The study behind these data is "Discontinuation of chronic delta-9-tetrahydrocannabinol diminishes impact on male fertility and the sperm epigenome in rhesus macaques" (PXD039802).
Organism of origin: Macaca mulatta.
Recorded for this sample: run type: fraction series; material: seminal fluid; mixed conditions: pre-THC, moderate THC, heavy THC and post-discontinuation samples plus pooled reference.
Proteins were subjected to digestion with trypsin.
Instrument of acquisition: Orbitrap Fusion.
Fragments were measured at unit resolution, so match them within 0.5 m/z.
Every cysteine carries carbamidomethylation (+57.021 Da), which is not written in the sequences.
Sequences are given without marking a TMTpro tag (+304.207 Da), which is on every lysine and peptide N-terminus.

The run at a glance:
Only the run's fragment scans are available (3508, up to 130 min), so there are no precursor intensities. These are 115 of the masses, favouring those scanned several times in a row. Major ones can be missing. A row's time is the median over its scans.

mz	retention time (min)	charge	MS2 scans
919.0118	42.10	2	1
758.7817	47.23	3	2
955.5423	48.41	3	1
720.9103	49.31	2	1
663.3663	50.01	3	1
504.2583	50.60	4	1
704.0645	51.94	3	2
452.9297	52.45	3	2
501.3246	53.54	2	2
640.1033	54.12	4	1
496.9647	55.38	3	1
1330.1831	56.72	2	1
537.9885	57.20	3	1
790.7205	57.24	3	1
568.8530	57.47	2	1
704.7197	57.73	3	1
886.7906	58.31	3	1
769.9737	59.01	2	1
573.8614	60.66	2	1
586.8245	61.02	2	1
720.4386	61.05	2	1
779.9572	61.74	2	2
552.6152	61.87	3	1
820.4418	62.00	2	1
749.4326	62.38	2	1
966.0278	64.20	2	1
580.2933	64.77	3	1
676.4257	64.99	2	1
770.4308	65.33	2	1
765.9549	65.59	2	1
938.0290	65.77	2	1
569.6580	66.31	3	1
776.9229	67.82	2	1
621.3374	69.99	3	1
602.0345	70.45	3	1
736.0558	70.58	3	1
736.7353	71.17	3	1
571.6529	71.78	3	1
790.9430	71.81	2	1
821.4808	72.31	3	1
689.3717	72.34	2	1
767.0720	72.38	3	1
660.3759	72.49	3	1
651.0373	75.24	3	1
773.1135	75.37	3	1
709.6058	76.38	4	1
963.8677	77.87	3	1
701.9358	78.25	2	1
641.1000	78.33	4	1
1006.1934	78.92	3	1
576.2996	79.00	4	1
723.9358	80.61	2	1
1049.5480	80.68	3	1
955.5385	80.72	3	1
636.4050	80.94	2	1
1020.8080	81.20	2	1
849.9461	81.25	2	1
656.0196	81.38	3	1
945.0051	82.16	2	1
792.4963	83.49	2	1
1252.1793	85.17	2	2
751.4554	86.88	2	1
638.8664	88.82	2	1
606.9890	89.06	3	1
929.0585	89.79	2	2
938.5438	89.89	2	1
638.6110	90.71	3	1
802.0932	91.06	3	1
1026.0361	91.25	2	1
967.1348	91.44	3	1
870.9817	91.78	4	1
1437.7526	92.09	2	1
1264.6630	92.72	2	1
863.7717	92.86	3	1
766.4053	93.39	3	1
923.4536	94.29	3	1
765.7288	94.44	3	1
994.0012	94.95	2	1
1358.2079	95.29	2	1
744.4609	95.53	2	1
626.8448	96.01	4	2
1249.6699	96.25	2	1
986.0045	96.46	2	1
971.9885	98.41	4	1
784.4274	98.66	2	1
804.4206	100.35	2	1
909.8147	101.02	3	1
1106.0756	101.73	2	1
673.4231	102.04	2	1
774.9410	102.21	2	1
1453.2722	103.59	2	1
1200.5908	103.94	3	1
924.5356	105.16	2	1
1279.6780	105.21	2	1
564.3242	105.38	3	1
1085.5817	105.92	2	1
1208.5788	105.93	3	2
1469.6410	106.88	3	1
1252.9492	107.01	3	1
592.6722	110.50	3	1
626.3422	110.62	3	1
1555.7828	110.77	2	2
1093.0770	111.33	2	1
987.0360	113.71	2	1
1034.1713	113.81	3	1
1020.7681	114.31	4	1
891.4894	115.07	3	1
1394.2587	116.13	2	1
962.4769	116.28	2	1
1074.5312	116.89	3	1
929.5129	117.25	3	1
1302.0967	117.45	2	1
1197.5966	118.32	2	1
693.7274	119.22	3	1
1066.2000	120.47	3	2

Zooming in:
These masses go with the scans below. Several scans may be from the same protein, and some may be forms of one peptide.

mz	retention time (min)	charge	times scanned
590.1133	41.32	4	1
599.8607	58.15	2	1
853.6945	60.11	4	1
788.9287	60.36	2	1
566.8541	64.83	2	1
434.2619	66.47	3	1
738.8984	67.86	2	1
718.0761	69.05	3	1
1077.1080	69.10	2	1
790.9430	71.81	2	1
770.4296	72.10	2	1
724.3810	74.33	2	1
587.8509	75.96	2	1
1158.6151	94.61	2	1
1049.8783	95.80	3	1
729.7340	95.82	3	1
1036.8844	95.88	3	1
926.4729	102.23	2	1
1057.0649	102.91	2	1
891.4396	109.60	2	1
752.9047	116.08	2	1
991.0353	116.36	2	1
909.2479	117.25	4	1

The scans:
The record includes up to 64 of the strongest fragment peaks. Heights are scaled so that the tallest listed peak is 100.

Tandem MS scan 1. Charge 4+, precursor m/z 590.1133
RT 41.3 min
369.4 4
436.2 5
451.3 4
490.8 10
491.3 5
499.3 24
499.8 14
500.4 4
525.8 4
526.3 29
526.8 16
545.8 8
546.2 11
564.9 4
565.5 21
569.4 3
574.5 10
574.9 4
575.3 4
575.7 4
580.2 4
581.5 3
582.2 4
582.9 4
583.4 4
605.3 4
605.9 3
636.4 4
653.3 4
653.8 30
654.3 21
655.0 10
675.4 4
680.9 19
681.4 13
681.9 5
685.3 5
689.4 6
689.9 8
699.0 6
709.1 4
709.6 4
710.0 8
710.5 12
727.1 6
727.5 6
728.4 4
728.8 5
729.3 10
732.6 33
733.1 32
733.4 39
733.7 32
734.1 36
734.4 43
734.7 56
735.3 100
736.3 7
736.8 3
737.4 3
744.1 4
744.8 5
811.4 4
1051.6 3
Assigned peaks: 451.3 = y1 +K, 499.3 = y3^2 +NK, 653.8 = y6^2 +PPD, 689.9 = y7^2 +A, 490.8 = b3^2 +KNE, 1051.6 = b4 +A, 526.3 = b4^2, 574.9 = b5^2 +P, 681.4 = b7^2 +PD, 709.6 = a1, 729.3 = b8-H2O^2 or b8-NH3^2
Peptide call: KNEAPPDNKK
Confidence: 0.98

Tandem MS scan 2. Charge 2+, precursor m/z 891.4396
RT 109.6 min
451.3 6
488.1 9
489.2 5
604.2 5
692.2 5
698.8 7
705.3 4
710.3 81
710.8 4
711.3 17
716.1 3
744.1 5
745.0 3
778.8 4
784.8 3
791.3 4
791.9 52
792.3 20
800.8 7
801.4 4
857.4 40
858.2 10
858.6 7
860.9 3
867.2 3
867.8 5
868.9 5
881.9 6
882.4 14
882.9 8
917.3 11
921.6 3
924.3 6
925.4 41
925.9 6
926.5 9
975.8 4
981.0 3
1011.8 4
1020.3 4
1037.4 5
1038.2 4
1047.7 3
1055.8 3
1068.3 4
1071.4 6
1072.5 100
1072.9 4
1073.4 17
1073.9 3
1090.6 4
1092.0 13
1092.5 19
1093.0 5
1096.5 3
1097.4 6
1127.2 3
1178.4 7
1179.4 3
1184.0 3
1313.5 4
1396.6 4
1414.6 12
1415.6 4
Assigned peaks: 710.3 = y6, 857.4 = y7 +F, 1020.3 = y8 +Y, 1178.4 = y10 +TG, 604.2 = b3 +AEV, 705.3 = b4 +T, 925.4 = b6 +GY, 1072.5 = b7 +F, 1313.5 = b10 +PSG, 1414.6 = b11 +T, 692.2 = y6-H2O, 488.1 = b2-NH3, 1396.6 = b11-H2O, 882.4 = precursor-H2O^2, 858.2 = y7 13C, 1179.4 = y10 13C, 1415.6 = b11 13C
Peptide call: AEVTGYFPSGTWY
Confidence: 0.99

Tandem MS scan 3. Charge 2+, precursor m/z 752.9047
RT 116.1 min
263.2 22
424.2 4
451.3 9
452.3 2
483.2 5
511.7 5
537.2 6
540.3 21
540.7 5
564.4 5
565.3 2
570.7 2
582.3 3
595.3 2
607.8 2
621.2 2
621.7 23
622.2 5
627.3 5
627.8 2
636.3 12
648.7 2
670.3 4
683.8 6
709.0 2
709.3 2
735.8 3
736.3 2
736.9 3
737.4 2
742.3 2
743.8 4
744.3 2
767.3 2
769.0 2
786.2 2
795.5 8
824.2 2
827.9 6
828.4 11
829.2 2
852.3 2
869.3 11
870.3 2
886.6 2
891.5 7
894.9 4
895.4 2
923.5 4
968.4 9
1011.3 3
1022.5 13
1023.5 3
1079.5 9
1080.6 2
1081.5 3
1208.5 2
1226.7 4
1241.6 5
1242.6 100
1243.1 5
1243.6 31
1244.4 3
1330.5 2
Assigned peaks: 263.2 = y2 +PF, 483.2 = y4 +GY, 582.3 = y5 +V, 709.3 = b3 +QYL, 923.5 = b5 +DV, 1022.5 = b6 +V, 1079.5 = b7 +G, 1242.6 = b8 +Y, 891.5 = y8-H2O, 1023.5 = b6 13C, 1080.6 = b7 13C
Peptide call: QYLDVVGYPF
Confidence: 0.99

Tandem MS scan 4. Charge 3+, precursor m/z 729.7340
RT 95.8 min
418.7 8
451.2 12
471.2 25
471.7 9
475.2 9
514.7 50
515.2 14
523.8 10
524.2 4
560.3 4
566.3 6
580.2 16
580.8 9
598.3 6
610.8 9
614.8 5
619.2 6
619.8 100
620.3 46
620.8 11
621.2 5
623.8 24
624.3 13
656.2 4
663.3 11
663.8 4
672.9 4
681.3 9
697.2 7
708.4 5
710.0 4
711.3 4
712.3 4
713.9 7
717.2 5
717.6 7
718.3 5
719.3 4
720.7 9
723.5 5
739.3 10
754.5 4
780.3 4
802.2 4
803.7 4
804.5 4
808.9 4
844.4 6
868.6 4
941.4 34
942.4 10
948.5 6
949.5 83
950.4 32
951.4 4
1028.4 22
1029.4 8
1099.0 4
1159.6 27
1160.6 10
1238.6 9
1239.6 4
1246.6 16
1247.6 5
Assigned peaks: 451.2 = y1 +K, 566.3 = y2 +D, 681.3 = y3 +D, 844.4 = y4 +Y, 941.4 = y5 +P, 471.2 = y5^2, 1028.4 = y6 +S, 1238.6 = y8 +PI, 619.8 = y8^2, 624.3 = b3 +TAF, 739.3 = b4 +D, 949.5 = b6 +PL, 475.2 = b6^2, 523.8 = b7^2 +P, 1159.6 = b8 +I, 580.2 = b8^2, 1246.6 = b9 +S, 623.8 = b9^2, 610.8 = y8-H2O^2, 514.7 = b7-H2O^2 or y6^2, 663.3 = y3-H2O or b10-H2O^2, 942.4 = y5 13C, 950.4 = b6 13C, 1029.4 = y6 13C, 1160.6 = b8 13C, 1239.6 = y8 13C, 1247.6 = b9 13C
Peptide call: TAFDPLPISPYDDK
Confidence: 0.99

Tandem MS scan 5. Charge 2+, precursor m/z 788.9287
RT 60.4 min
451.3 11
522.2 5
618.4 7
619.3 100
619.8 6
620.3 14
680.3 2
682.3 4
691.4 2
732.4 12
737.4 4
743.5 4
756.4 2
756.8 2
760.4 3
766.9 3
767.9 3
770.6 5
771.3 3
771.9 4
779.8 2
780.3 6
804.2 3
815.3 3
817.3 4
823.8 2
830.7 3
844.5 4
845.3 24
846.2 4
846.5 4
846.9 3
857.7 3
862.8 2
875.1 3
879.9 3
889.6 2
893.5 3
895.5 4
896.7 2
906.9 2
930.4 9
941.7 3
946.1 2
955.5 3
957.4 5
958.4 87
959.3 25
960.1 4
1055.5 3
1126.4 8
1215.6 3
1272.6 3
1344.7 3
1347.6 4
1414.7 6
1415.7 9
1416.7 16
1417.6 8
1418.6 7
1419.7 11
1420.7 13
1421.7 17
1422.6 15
Assigned peaks: 451.3 = y1 +K, 619.3 = y3 +PA, 732.4 = y4 +I, 895.5 = y5 +Y, 1215.6 = y7 +CC, 522.2 = b2 +GC, 682.3 = b3 +C, 845.3 = b4 +Y, 958.4 = b5 +I, 1126.4 = b7 +PA, 817.3 = a4, 930.4 = a5, 779.8 = precursor-H2O^2, 846.2 = b4 13C, 896.7 = y5 13C, 959.3 = b5 13C
Peptide call: GCCYIPAK
Confidence: 0.99

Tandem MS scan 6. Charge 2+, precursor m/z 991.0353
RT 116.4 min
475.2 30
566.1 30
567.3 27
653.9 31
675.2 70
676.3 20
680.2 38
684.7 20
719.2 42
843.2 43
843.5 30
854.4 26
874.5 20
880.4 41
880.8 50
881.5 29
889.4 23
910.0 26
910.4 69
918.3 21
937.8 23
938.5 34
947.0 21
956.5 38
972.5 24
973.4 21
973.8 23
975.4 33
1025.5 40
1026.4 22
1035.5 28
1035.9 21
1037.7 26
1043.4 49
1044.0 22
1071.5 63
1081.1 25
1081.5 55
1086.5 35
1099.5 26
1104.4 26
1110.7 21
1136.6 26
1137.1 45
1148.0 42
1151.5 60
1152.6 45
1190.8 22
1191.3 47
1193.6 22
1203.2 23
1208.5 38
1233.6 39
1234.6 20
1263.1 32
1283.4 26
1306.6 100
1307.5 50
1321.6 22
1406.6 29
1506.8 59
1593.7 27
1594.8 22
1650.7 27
Assigned peaks: 475.2 = y6, 675.2 = y8 +SI, 956.5 = y11 +PAI, 1071.5 = y12 +D, 567.3 = b2 +YV, 910.4 = b5 +MIV, 1025.5 = b6 +D, 1193.6 = b8 +PA, 1306.6 = b9 +I, 1506.8 = b11 +SI, 1593.7 = b12 +S, 1650.7 = b13 +G, 1104.4 = b7-H2O, 676.3 = y8 13C, 1026.4 = b6 13C, 1307.5 = b9 13C, 1594.8 = b12 13C
Peptide call: YVMIVDPAISISGPAGS
Confidence: 0.99

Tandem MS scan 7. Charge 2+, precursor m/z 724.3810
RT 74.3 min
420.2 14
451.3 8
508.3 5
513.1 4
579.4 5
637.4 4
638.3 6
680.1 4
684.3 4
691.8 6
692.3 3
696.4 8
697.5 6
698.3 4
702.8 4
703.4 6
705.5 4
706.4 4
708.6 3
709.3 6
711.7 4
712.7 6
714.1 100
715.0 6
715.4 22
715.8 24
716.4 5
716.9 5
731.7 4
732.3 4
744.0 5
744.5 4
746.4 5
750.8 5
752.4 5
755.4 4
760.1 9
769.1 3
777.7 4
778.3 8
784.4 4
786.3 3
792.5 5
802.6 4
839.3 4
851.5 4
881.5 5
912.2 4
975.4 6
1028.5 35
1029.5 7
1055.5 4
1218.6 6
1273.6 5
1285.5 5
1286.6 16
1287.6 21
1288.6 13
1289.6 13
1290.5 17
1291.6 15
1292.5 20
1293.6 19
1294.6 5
Assigned peaks: 696.4 = y6, 881.5 = y8 +AN, 1028.5 = y9 +F, 420.2 = b1 +D, 638.3 = b3 +FA, 752.4 = b4 +N, 839.3 = b5 +S, 1273.6 = b9, 792.5 = y7-H2O, 1055.5 = b7-H2O, 1029.5 = y9 13C
Peptide call: DFANSFSISR
Confidence: 0.85

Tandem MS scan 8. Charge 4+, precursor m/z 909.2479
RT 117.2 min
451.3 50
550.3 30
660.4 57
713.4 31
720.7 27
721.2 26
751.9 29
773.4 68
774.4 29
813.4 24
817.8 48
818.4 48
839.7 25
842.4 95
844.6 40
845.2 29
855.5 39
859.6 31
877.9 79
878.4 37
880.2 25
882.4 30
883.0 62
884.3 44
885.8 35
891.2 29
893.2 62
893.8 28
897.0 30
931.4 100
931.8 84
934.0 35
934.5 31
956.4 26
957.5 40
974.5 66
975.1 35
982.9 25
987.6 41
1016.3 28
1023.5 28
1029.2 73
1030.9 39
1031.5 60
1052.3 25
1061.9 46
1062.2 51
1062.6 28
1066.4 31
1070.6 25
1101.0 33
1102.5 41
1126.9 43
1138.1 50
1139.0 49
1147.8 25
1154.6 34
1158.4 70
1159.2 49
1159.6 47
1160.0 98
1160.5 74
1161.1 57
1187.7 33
Assigned peaks: 451.3 = y1 +K, 550.3 = y2 +V, 713.4 = y3 +Y, 842.4 = y4 +E, 957.5 = y5 +D, 1070.6 = y6 +L, 751.9 = y7^2 +K, 1016.3 = y11^2, 720.7 = y12^3 +E, 1138.1 = y13^2 +D, 1187.7 = y14^2 +V, 845.2 = y16^3 +AS, 660.4 = b3 +EII, 773.4 = b4 +L, 987.6 = b6 +VD, 1102.5 = b7 +D, 884.3 = b13^2, 1066.4 = b16^2 +LHD, 774.4 = b4 13C
Peptide call: EIILVDDASVDEYLHDKLDEYVK
Confidence: 0.99

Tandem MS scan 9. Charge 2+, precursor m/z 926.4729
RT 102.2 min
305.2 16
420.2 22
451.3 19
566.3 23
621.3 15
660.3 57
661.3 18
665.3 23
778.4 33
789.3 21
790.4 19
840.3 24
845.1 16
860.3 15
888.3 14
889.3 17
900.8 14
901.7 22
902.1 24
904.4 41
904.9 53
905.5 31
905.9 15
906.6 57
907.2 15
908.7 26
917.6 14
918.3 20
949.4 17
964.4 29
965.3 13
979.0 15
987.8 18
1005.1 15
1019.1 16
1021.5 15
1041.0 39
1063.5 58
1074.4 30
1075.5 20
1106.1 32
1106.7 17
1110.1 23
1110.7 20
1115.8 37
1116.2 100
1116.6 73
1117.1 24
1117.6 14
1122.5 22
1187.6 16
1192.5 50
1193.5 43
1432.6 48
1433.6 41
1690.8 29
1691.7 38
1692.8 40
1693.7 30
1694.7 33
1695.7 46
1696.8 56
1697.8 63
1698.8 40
Assigned peaks: 660.3 = y5, 789.3 = y6 +E, 888.3 = y7 +V, 1074.4 = y8 +W, 1187.6 = y9 +L, 1432.6 = y11 +NM, 420.2 = b1 +D, 665.3 = b3 +NM, 778.4 = b4 +L, 964.4 = b5 +W, 1063.5 = b6 +V, 1192.5 = b7 +E, 917.6 = precursor-H2O^2, 661.3 = y5 13C, 965.3 = b5 13C, 1075.5 = y8 13C, 1193.5 = b7 13C, 1433.6 = y11 13C
Peptide call: DNMLWVEWTTPR
Confidence: 0.99

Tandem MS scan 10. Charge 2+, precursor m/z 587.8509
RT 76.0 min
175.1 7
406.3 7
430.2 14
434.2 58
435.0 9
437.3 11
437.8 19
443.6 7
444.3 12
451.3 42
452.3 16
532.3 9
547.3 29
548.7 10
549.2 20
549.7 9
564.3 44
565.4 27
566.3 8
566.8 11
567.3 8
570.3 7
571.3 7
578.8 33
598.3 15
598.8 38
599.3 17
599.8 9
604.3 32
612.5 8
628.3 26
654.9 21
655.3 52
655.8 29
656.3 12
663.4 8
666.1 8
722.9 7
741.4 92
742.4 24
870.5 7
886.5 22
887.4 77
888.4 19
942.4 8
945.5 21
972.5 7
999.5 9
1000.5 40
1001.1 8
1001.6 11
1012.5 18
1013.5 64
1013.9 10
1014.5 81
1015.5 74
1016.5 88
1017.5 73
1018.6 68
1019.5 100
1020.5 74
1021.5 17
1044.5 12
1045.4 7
Assigned peaks: 175.1 = y1 +R, 571.3 = y4 +PWL, 628.3 = y5 +G, 741.4 = y6 +I, 434.2 = b1 +E, 547.3 = b2 +I, 604.3 = b3 +G, 887.4 = b5 +PW, 1000.5 = b6 +L, 870.5 = b5-NH3, 406.3 = a1, 972.5 = a6, 578.8 = precursor-H2O^2, 435.0 = b1 13C, 742.4 = y6 13C, 888.4 = b5 13C
Peptide call: EIGPWLR
Confidence: 0.95

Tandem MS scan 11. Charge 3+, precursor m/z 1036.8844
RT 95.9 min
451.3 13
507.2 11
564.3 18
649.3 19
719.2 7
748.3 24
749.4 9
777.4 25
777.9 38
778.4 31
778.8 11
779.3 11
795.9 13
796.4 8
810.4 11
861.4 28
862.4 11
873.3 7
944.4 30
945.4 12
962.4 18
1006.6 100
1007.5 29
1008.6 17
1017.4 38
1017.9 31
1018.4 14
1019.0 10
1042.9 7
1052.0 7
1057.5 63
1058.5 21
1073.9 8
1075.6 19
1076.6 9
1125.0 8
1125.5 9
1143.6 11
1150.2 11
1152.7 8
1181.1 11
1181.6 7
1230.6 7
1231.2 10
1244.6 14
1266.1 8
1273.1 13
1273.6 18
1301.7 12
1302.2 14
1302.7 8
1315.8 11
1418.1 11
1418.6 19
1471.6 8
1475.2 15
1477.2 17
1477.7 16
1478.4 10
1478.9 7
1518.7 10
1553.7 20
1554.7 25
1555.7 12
Assigned peaks: 451.3 = y1 +K, 564.3 = y2 +L, 810.4 = y4 +MD, 1006.6 = y6 +PV, 1143.6 = y7 +H, 1244.6 = y8 +T, 1315.8 = y9 +A, 795.9 = y11^2 +FQ, 1017.4 = y15^2, 1073.9 = y16^2 +I, 1125.0 = y17^2 +T, 1181.1 = y18^2 +L, 1230.6 = y19^2 +V, 1266.1 = y20^2 +A, 1302.2 = y21^2 +A, 507.2 = b2 +SD, 649.3 = b4 +AA, 748.3 = b5 +V, 861.4 = b6 +L, 962.4 = b7 +T, 1075.6 = b8 +I, 1518.7 = b12, 1052.0 = b17^2, 1150.2 = b19^2 +PV, 1273.6 = b21^2 +MD, 944.4 = b7-H2O, 1057.5 = b8-H2O, 1042.9 = b17-H2O^2, 749.4 = b5 13C, 862.4 = b6 13C, 945.4 = b7-H2O 13C, 1007.5 = y6 13C, 1058.5 = b8-H2O 13C, 1076.6 = b8 13C
Peptide call: SDAAVLTIPACDFQATHPVMDLK
Confidence: 0.99

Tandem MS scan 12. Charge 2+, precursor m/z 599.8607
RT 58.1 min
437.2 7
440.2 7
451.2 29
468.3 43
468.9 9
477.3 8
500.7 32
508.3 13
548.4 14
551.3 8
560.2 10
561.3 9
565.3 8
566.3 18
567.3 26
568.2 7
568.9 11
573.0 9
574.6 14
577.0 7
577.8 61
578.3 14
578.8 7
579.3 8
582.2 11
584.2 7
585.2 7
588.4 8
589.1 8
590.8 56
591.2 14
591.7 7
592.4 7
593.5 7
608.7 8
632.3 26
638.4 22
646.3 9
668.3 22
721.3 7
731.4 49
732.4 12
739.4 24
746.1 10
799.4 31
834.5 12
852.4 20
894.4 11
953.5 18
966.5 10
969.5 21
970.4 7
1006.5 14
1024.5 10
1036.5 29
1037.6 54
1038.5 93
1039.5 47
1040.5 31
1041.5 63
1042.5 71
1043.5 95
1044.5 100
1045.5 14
Assigned peaks: 632.3 = y6, 731.4 = y7 +V, 468.3 = b1 +Y, 567.3 = b2 +V, 638.4 = b3 +A, 739.4 = b4 +T, 852.4 = b5 +L, 953.5 = b6 +T, 1024.5 = b7 +A, 721.3 = b4-H2O, 834.5 = b5-H2O, 1006.5 = b7-H2O, 440.2 = a1, 590.8 = precursor-H2O^2, 568.2 = b2 13C, 732.4 = y7 13C
Peptide call: YVATLTAR
Confidence: 0.99

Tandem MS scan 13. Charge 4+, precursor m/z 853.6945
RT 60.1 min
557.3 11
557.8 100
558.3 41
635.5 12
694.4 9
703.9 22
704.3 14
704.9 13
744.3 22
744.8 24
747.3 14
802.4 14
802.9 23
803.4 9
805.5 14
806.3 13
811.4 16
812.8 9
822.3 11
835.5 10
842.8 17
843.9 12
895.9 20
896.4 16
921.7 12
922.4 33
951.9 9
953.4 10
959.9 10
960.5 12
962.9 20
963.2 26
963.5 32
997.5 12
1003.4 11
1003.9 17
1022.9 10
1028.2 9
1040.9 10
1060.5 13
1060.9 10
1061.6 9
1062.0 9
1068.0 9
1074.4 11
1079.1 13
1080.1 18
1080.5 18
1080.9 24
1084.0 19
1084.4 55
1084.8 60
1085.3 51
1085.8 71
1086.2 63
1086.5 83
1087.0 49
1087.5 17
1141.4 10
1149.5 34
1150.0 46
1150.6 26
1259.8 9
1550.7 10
Assigned peaks: 694.4 = y3 +SKR, 997.5 = y6 +SSE, 744.8 = y10^2, 895.9 = y13^2 +STD, 960.5 = y14^2 +Q, 1003.9 = y15^2 +S, 1068.0 = y16^2 +E, 1150.0 = y17^2 +Y, 557.8 = b4^2, 703.9 = b6^2 +YE, 811.4 = b8^2 +SQ, 963.2 = b11^2 +STD, 1080.1 = b20^3
Peptide call: YKVDYESQSTDTQNFSSESKR
Confidence: 0.99

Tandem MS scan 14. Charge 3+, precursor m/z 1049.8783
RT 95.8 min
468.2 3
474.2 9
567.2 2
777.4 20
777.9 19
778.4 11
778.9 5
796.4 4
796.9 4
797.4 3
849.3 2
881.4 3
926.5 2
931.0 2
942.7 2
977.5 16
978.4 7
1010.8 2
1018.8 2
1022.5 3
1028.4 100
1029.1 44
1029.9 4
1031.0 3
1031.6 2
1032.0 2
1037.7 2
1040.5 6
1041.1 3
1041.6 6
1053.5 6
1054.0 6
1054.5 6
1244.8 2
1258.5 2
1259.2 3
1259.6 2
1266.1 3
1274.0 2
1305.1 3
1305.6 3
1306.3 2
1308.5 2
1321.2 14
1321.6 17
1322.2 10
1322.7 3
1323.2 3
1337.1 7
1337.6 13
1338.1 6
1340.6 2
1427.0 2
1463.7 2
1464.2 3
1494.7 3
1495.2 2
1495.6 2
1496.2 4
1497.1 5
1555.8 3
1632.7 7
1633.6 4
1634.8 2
Assigned peaks: 474.2 = y4, 849.3 = y7 +PYD, 1053.5 = y20^2, 468.2 = b1 +Y, 567.2 = b2 +V, 926.5 = b5 +M[Oxidation]IV, 1337.6 = b22^2
Peptide call: YVM[Oxidation]IVDPAISISGPAGSYRPYDEGLR selected as M+1
Confidence: 0.70

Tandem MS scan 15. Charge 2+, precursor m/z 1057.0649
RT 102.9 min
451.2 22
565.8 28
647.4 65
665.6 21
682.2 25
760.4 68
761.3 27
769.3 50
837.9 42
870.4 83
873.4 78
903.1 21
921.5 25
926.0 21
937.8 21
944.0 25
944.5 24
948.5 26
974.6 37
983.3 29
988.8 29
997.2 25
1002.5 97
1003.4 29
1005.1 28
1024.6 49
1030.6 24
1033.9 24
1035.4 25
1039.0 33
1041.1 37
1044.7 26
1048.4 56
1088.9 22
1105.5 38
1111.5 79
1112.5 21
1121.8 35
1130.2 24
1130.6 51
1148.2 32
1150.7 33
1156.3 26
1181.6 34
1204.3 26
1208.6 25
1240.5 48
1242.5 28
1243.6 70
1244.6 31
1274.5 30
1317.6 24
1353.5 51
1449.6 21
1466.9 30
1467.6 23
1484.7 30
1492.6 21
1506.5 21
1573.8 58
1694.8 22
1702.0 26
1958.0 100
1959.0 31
Assigned peaks: 682.2 = y7, 769.3 = y8 +S, 870.4 = y9 +T, 983.3 = y10 +I, 1111.5 = y12 +GA, 1240.5 = y13 +E, 1353.5 = y14 +L, 1466.9 = y15 +I, 1694.8 = y17 +LD, 647.4 = b3 +NLD, 760.4 = b4 +I, 873.4 = b5 +L, 1002.5 = b6 +E, 1130.6 = b8 +GA, 1243.6 = b9 +I, 1573.8 = b13, 1702.0 = b14 +Q, 1958.0 = b17 +QGA, 1449.6 = y15-NH3, 1484.7 = b12-H2O, 1048.4 = precursor-H2O^2, 761.3 = b4 13C, 1003.4 = b6 13C, 1112.5 = y12 13C, 1244.6 = b9 13C, 1959.0 = b17 13C
Peptide call: NLDILEGAITSAAQQGAH
Confidence: 0.99

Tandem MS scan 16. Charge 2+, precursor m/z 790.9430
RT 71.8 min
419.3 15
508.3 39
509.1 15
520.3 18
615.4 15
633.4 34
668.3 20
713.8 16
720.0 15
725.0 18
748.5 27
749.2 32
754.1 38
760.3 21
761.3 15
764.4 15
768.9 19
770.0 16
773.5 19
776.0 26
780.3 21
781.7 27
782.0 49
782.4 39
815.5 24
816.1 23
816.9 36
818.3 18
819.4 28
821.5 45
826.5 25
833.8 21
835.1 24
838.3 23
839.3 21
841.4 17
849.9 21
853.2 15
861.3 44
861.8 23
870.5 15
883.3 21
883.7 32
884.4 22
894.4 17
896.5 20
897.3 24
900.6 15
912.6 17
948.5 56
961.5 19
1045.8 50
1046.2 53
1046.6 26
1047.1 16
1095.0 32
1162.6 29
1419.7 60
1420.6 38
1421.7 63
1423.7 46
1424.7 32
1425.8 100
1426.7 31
Assigned peaks: 748.5 = y6, 861.3 = y7 +L, 948.5 = y8 +S, 1162.6 = y10 +TL, 419.3 = b1 +N, 520.3 = b2 +T, 633.4 = b3 +L, 961.5 = b6 +SLQ, 615.4 = b3-H2O, 815.5 = b5-H2O, 782.0 = precursor-H2O^2
Peptide call: NTLSLQMNSLR
Confidence: 0.99

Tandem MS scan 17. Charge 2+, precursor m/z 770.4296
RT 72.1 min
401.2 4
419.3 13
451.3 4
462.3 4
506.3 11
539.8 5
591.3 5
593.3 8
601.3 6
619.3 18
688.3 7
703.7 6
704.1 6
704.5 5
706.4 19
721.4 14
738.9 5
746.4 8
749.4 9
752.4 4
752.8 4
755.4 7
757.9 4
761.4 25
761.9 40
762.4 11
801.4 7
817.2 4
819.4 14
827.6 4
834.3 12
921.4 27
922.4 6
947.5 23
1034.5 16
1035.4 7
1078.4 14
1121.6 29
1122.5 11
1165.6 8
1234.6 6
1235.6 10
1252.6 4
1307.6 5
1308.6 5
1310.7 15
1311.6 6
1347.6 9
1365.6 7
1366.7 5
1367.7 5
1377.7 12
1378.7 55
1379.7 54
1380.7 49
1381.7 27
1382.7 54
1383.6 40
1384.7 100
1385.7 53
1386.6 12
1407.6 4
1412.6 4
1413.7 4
Assigned peaks: 462.3 = y4, 593.3 = y5 +M, 721.4 = y6 +Q, 834.3 = y7 +L, 921.4 = y8 +S, 1034.5 = y9 +L, 1121.6 = y10 +S, 419.3 = b1 +N, 506.3 = b2 +S, 619.3 = b3 +L, 706.4 = b4 +S, 819.4 = b5 +L, 947.5 = b6 +Q, 1078.4 = b7 +M, 1165.6 = b8 +S, 1252.6 = b9 +S, 1365.6 = b10 +L, 601.3 = b3-H2O, 688.3 = b4-H2O, 801.4 = b5-H2O, 1234.6 = b9-H2O, 1235.6 = b9-NH3, 1347.6 = b10-H2O, 591.3 = a3, 761.9 = precursor-H2O^2, 922.4 = y8 13C, 1035.4 = y9 13C, 1122.5 = y10 13C, 1366.7 = b10 13C
Peptide call: NSLSLQMSSLR
Confidence: 0.99

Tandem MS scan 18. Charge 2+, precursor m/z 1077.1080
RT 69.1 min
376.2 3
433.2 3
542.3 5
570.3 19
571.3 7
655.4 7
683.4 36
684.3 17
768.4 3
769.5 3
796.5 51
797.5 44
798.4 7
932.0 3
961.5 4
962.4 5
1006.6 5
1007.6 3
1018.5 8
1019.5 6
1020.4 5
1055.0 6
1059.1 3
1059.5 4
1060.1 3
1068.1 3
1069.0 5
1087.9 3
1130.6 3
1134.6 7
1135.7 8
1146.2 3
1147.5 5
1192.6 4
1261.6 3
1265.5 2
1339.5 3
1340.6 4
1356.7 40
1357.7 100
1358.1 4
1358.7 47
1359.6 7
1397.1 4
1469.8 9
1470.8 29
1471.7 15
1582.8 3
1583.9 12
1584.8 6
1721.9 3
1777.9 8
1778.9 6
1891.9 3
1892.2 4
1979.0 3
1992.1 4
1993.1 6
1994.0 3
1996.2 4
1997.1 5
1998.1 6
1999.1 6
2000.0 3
Assigned peaks: 961.5 = y9, 1018.5 = y10 +G, 1147.5 = y11 +Q[Deamidated], 1357.7 = y13 +PL, 1470.8 = y14 +I, 1583.9 = y15 +I, 1777.9 = y17 +GH, 376.2 = b1 +A, 433.2 = b2 +G, 570.3 = b3 +H, 683.4 = b4 +I, 796.5 = b5 +I, 1006.6 = b7 +PL, 1135.7 = b8 +Q[Deamidated], 1192.6 = b9 +G, 1979.0 = b17, 1130.6 = y11-NH3, 1340.6 = y13-NH3, 542.3 = a3, 655.4 = a4, 768.4 = a5, 1068.1 = precursor-H2O^2, 571.3 = b3 13C, 684.3 = b4 13C, 1007.6 = b7 13C, 1019.5 = y10 13C, 1471.7 = y14 13C, 1584.8 = y15 13C, 1778.9 = y17 13C
Peptide call: AGHIIPLQ[Deamidated]GPGLTTTESR
Confidence: 0.90

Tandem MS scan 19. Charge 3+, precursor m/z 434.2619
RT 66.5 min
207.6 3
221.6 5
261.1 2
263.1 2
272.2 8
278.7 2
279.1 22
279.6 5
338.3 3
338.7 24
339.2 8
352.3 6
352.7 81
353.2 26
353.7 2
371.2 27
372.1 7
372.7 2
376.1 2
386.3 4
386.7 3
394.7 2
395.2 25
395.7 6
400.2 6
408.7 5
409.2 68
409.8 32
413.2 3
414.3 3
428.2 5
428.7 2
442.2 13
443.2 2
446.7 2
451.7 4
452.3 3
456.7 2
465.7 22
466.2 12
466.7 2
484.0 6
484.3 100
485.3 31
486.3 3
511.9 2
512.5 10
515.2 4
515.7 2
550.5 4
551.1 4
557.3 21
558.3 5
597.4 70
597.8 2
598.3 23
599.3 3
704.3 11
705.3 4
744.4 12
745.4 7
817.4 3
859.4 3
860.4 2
Assigned peaks: 272.2 = y2 +PR, 371.2 = y3 +V, 484.3 = y4 +L, 597.4 = y5 +L, 744.4 = y6 +F, 372.7 = y6^2, 859.4 = y7 +D, 442.2 = b1 +H, 221.6 = b1^2, 557.3 = b2 +D, 279.1 = b2^2, 704.3 = b3 +F, 352.7 = b3^2, 817.4 = b4 +L, 409.2 = b4^2, 465.7 = b5^2 +L, 372.1 = y3 13C, 443.2 = b1 13C, 485.3 = y4 13C, 558.3 = b2 13C, 705.3 = b3 13C, 745.4 = y6 13C, 860.4 = y7 13C
Peptide call: HDFLLVPR
Confidence: 0.99

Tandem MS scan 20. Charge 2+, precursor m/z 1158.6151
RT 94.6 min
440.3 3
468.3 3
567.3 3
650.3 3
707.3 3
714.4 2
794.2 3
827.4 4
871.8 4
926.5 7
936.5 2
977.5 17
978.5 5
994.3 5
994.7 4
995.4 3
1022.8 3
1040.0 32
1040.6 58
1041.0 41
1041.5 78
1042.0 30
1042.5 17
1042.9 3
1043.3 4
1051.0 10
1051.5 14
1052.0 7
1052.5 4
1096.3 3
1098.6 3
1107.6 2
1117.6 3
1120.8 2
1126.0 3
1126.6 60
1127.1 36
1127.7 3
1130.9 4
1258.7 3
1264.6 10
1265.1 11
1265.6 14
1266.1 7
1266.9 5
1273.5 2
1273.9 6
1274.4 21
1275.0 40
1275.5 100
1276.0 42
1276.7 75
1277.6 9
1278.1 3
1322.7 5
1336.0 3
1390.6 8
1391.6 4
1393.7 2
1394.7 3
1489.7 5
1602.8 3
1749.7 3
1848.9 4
Assigned peaks: 650.3 = y6, 707.3 = y7 +G, 794.2 = y8 +S, 994.3 = y10 +SI, 1107.6 = y11 +I, 1275.5 = y13 +PA, 1390.6 = y14 +D, 1489.7 = y15 +V, 1602.8 = y16 +I, 1848.9 = y18 +VM[Oxidation], 468.3 = b1 +Y, 567.3 = b2 +V, 714.4 = b3 +M[Oxidation], 827.4 = b4 +I, 926.5 = b5 +V, 1041.5 = b6 +D, 1322.7 = b9 +PAI, 977.5 = y10-NH3, 1258.7 = y13-NH3, 1120.8 = b7-H2O, 440.3 = a1, 978.5 = y10-NH3 13C
Peptide call: YVM[Oxidation]IVDPAISISGPAGSYR
Confidence: 0.99

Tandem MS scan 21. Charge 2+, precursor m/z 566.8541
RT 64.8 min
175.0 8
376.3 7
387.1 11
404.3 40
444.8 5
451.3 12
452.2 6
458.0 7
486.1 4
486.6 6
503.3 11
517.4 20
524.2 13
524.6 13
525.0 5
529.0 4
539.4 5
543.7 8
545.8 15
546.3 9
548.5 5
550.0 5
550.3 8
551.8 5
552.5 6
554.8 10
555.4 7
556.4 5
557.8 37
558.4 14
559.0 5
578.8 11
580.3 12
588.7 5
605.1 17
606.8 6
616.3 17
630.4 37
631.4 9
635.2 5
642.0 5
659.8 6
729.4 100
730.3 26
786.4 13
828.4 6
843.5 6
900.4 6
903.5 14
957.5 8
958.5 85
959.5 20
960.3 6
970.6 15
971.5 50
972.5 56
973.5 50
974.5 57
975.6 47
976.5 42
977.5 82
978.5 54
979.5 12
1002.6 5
Assigned peaks: 175.0 = y1 +R, 503.3 = y5, 616.3 = y6 +L, 729.4 = y7 +L, 517.4 = b2 +VL, 630.4 = b3 +L, 786.4 = b5 +VG, 843.5 = b6 +G, 958.5 = b7 +D, 387.1 = y4-NH3, 486.1 = y5-NH3, 376.3 = a1, 404.3 = b1 or y4, 557.8 = precursor-H2O^2, 631.4 = b3 13C, 730.3 = y7 13C, 959.5 = b7 13C
Peptide call: VLLVGGDR
Confidence: 0.99

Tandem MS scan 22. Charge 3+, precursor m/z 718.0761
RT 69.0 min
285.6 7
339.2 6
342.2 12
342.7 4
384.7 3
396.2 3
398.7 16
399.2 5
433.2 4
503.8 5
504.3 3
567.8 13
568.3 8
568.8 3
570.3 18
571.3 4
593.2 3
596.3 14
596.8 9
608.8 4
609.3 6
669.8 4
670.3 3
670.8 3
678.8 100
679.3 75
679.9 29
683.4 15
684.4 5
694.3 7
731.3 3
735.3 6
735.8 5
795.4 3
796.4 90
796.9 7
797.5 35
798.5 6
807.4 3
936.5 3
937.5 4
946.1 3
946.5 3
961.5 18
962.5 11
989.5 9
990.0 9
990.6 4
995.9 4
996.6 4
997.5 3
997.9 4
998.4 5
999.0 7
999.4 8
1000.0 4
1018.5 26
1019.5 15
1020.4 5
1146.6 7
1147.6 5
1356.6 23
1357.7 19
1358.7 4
Compared with scan 18, this peptide measures about 0.99 Da lighter. Recurring here: that scan's b2, b3, b4, b5, y9 and y10.
Assigned peaks: 694.3 = y6, 807.4 = y7 +L, 961.5 = y9 +PG, 1018.5 = y10 +G, 1146.6 = y11 +Q, 1356.6 = y13 +PL, 678.8 = y13^2, 735.3 = y14^2 +I, 433.2 = b2 +AG, 570.3 = b3 +H, 285.6 = b3^2, 683.4 = b4 +I, 342.2 = b4^2, 796.4 = b5 +I, 398.7 = b5^2, 503.8 = b7^2 +PL, 567.8 = b8^2 +Q, 596.3 = b9^2 +G, 946.1 = b16^2, 990.0 = b17^2 +S, 669.8 = y13-H2O^2, 571.3 = b3 13C, 684.4 = b4 13C, 962.5 = y9 13C, 1019.5 = y10 13C, 1147.6 = y11 13C, 1357.7 = y13 13C
Peptide call: AGHIIPLQGPGLTTTESR
Confidence: 0.99

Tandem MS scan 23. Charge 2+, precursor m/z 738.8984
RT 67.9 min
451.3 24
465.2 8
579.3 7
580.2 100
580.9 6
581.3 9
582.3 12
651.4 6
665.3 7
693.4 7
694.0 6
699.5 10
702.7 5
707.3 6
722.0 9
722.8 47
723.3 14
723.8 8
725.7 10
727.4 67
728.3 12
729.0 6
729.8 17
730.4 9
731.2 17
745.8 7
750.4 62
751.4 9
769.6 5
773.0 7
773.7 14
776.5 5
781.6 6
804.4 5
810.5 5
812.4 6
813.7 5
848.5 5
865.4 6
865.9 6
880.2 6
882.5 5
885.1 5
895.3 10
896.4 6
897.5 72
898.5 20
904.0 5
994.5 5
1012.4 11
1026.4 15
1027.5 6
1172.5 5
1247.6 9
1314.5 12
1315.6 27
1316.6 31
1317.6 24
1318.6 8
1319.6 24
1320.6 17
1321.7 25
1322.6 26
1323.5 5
Assigned peaks: 451.3 = y1 +K, 582.3 = y2 +M, 750.4 = y4 +PA, 897.5 = y5 +F, 1012.4 = y6 +D, 465.2 = b1 +C, 580.2 = b2 +D, 727.4 = b3 +F, 895.3 = b5 +PA, 1026.4 = b6 +M, 994.5 = y6-H2O, 729.8 = precursor-H2O^2, 728.3 = b3 13C, 751.4 = y4 13C, 896.4 = b5 13C, 898.5 = y5 13C, 1027.5 = b6 13C
Peptide call: CDFPAMK
Confidence: 0.95

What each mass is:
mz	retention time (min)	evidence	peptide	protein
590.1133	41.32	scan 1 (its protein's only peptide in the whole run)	KNEAPPDNKK	SLC44A4 (rests on one peptide)
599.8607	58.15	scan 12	YVATLTAR	IL6ST
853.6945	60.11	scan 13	YKVDYESQSTDTQNFSSESKR	IGFBP3
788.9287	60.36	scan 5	GCCYIPAK	GAA
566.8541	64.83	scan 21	VLLVGGDR	SEMA5A
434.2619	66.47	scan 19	HDFLLVPR	GAA
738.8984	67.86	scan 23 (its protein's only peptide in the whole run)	CDFPAMK	GLO1 (rests on one peptide)
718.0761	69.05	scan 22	AGHIIPLQGPGLTTTESR	GAA
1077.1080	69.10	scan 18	AGHIIPLQ[Deamidated]GPGLTTTESR	GAA
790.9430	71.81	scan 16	NTLSLQMNSLR	a variant or close relative of IGHV3-13
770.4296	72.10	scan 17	NSLSLQMSSLR	a variant or close relative of IGHV3-13
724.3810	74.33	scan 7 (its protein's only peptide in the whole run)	DFANSFSISR	TMPRSS13 (rests on one peptide)
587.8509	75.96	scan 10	EIGPWLR	SEMA5A
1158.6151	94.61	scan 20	YVM[Oxidation]IVDPAISISGPAGSYR	GAA
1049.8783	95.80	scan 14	YVM[Oxidation]IVDPAISISGPAGSYRPYDEGLR selected as M+1 (uncertain)	GAA, if the peptide is right
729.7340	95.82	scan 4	TAFDPLPISPYDDK	PM20D1
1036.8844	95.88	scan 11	SDAAVLTIPACDFQATHPVMDLK	IL6ST
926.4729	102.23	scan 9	DNMLWVEWTTPR	IL6ST
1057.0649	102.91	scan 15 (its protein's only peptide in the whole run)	NLDILEGAITSAAQQGAH	Pantetheinase (G7MQC4) (rests on one peptide)
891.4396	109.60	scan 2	AEVTGYFPSGTWY	GAA
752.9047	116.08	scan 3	QYLDVVGYPF	GAA
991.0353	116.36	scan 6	YVMIVDPAISISGPAGS	GAA
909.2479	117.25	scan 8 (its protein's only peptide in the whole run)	EIILVDDASVDEYLHDKLDEYVK	GALNT3 (rests on one peptide)

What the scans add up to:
- Scans 2, 3, 5, 6, 18, 19, 20 and 22: 7 peptides of Lysosomal alpha-glucosidase (GAA, F7AD90). These scans cover residues 33-40, 107-114, 353-362, 438-456, 761-773 and 820-837 of its 952 residues. Scan 14 may belong here too.
- Scans 9, 11 and 12: 3 peptides of Interleukin-6 receptor subunit beta (IL6ST, F7FXB6). These scans cover residues 420-427, 433-455 and 460-471 of its 942 residues.
- Scans 10 and 21: 2 peptides of Semaphorin-5A (SEMA5A, F6TR62). These scans cover residues 42-48 and 120-127 of its 1080 residues.
- Scans 16 and 17: 2 peptides of IGHV3-13*01 (IGHV3-13, A0AA48SFI7) or of its close relatives.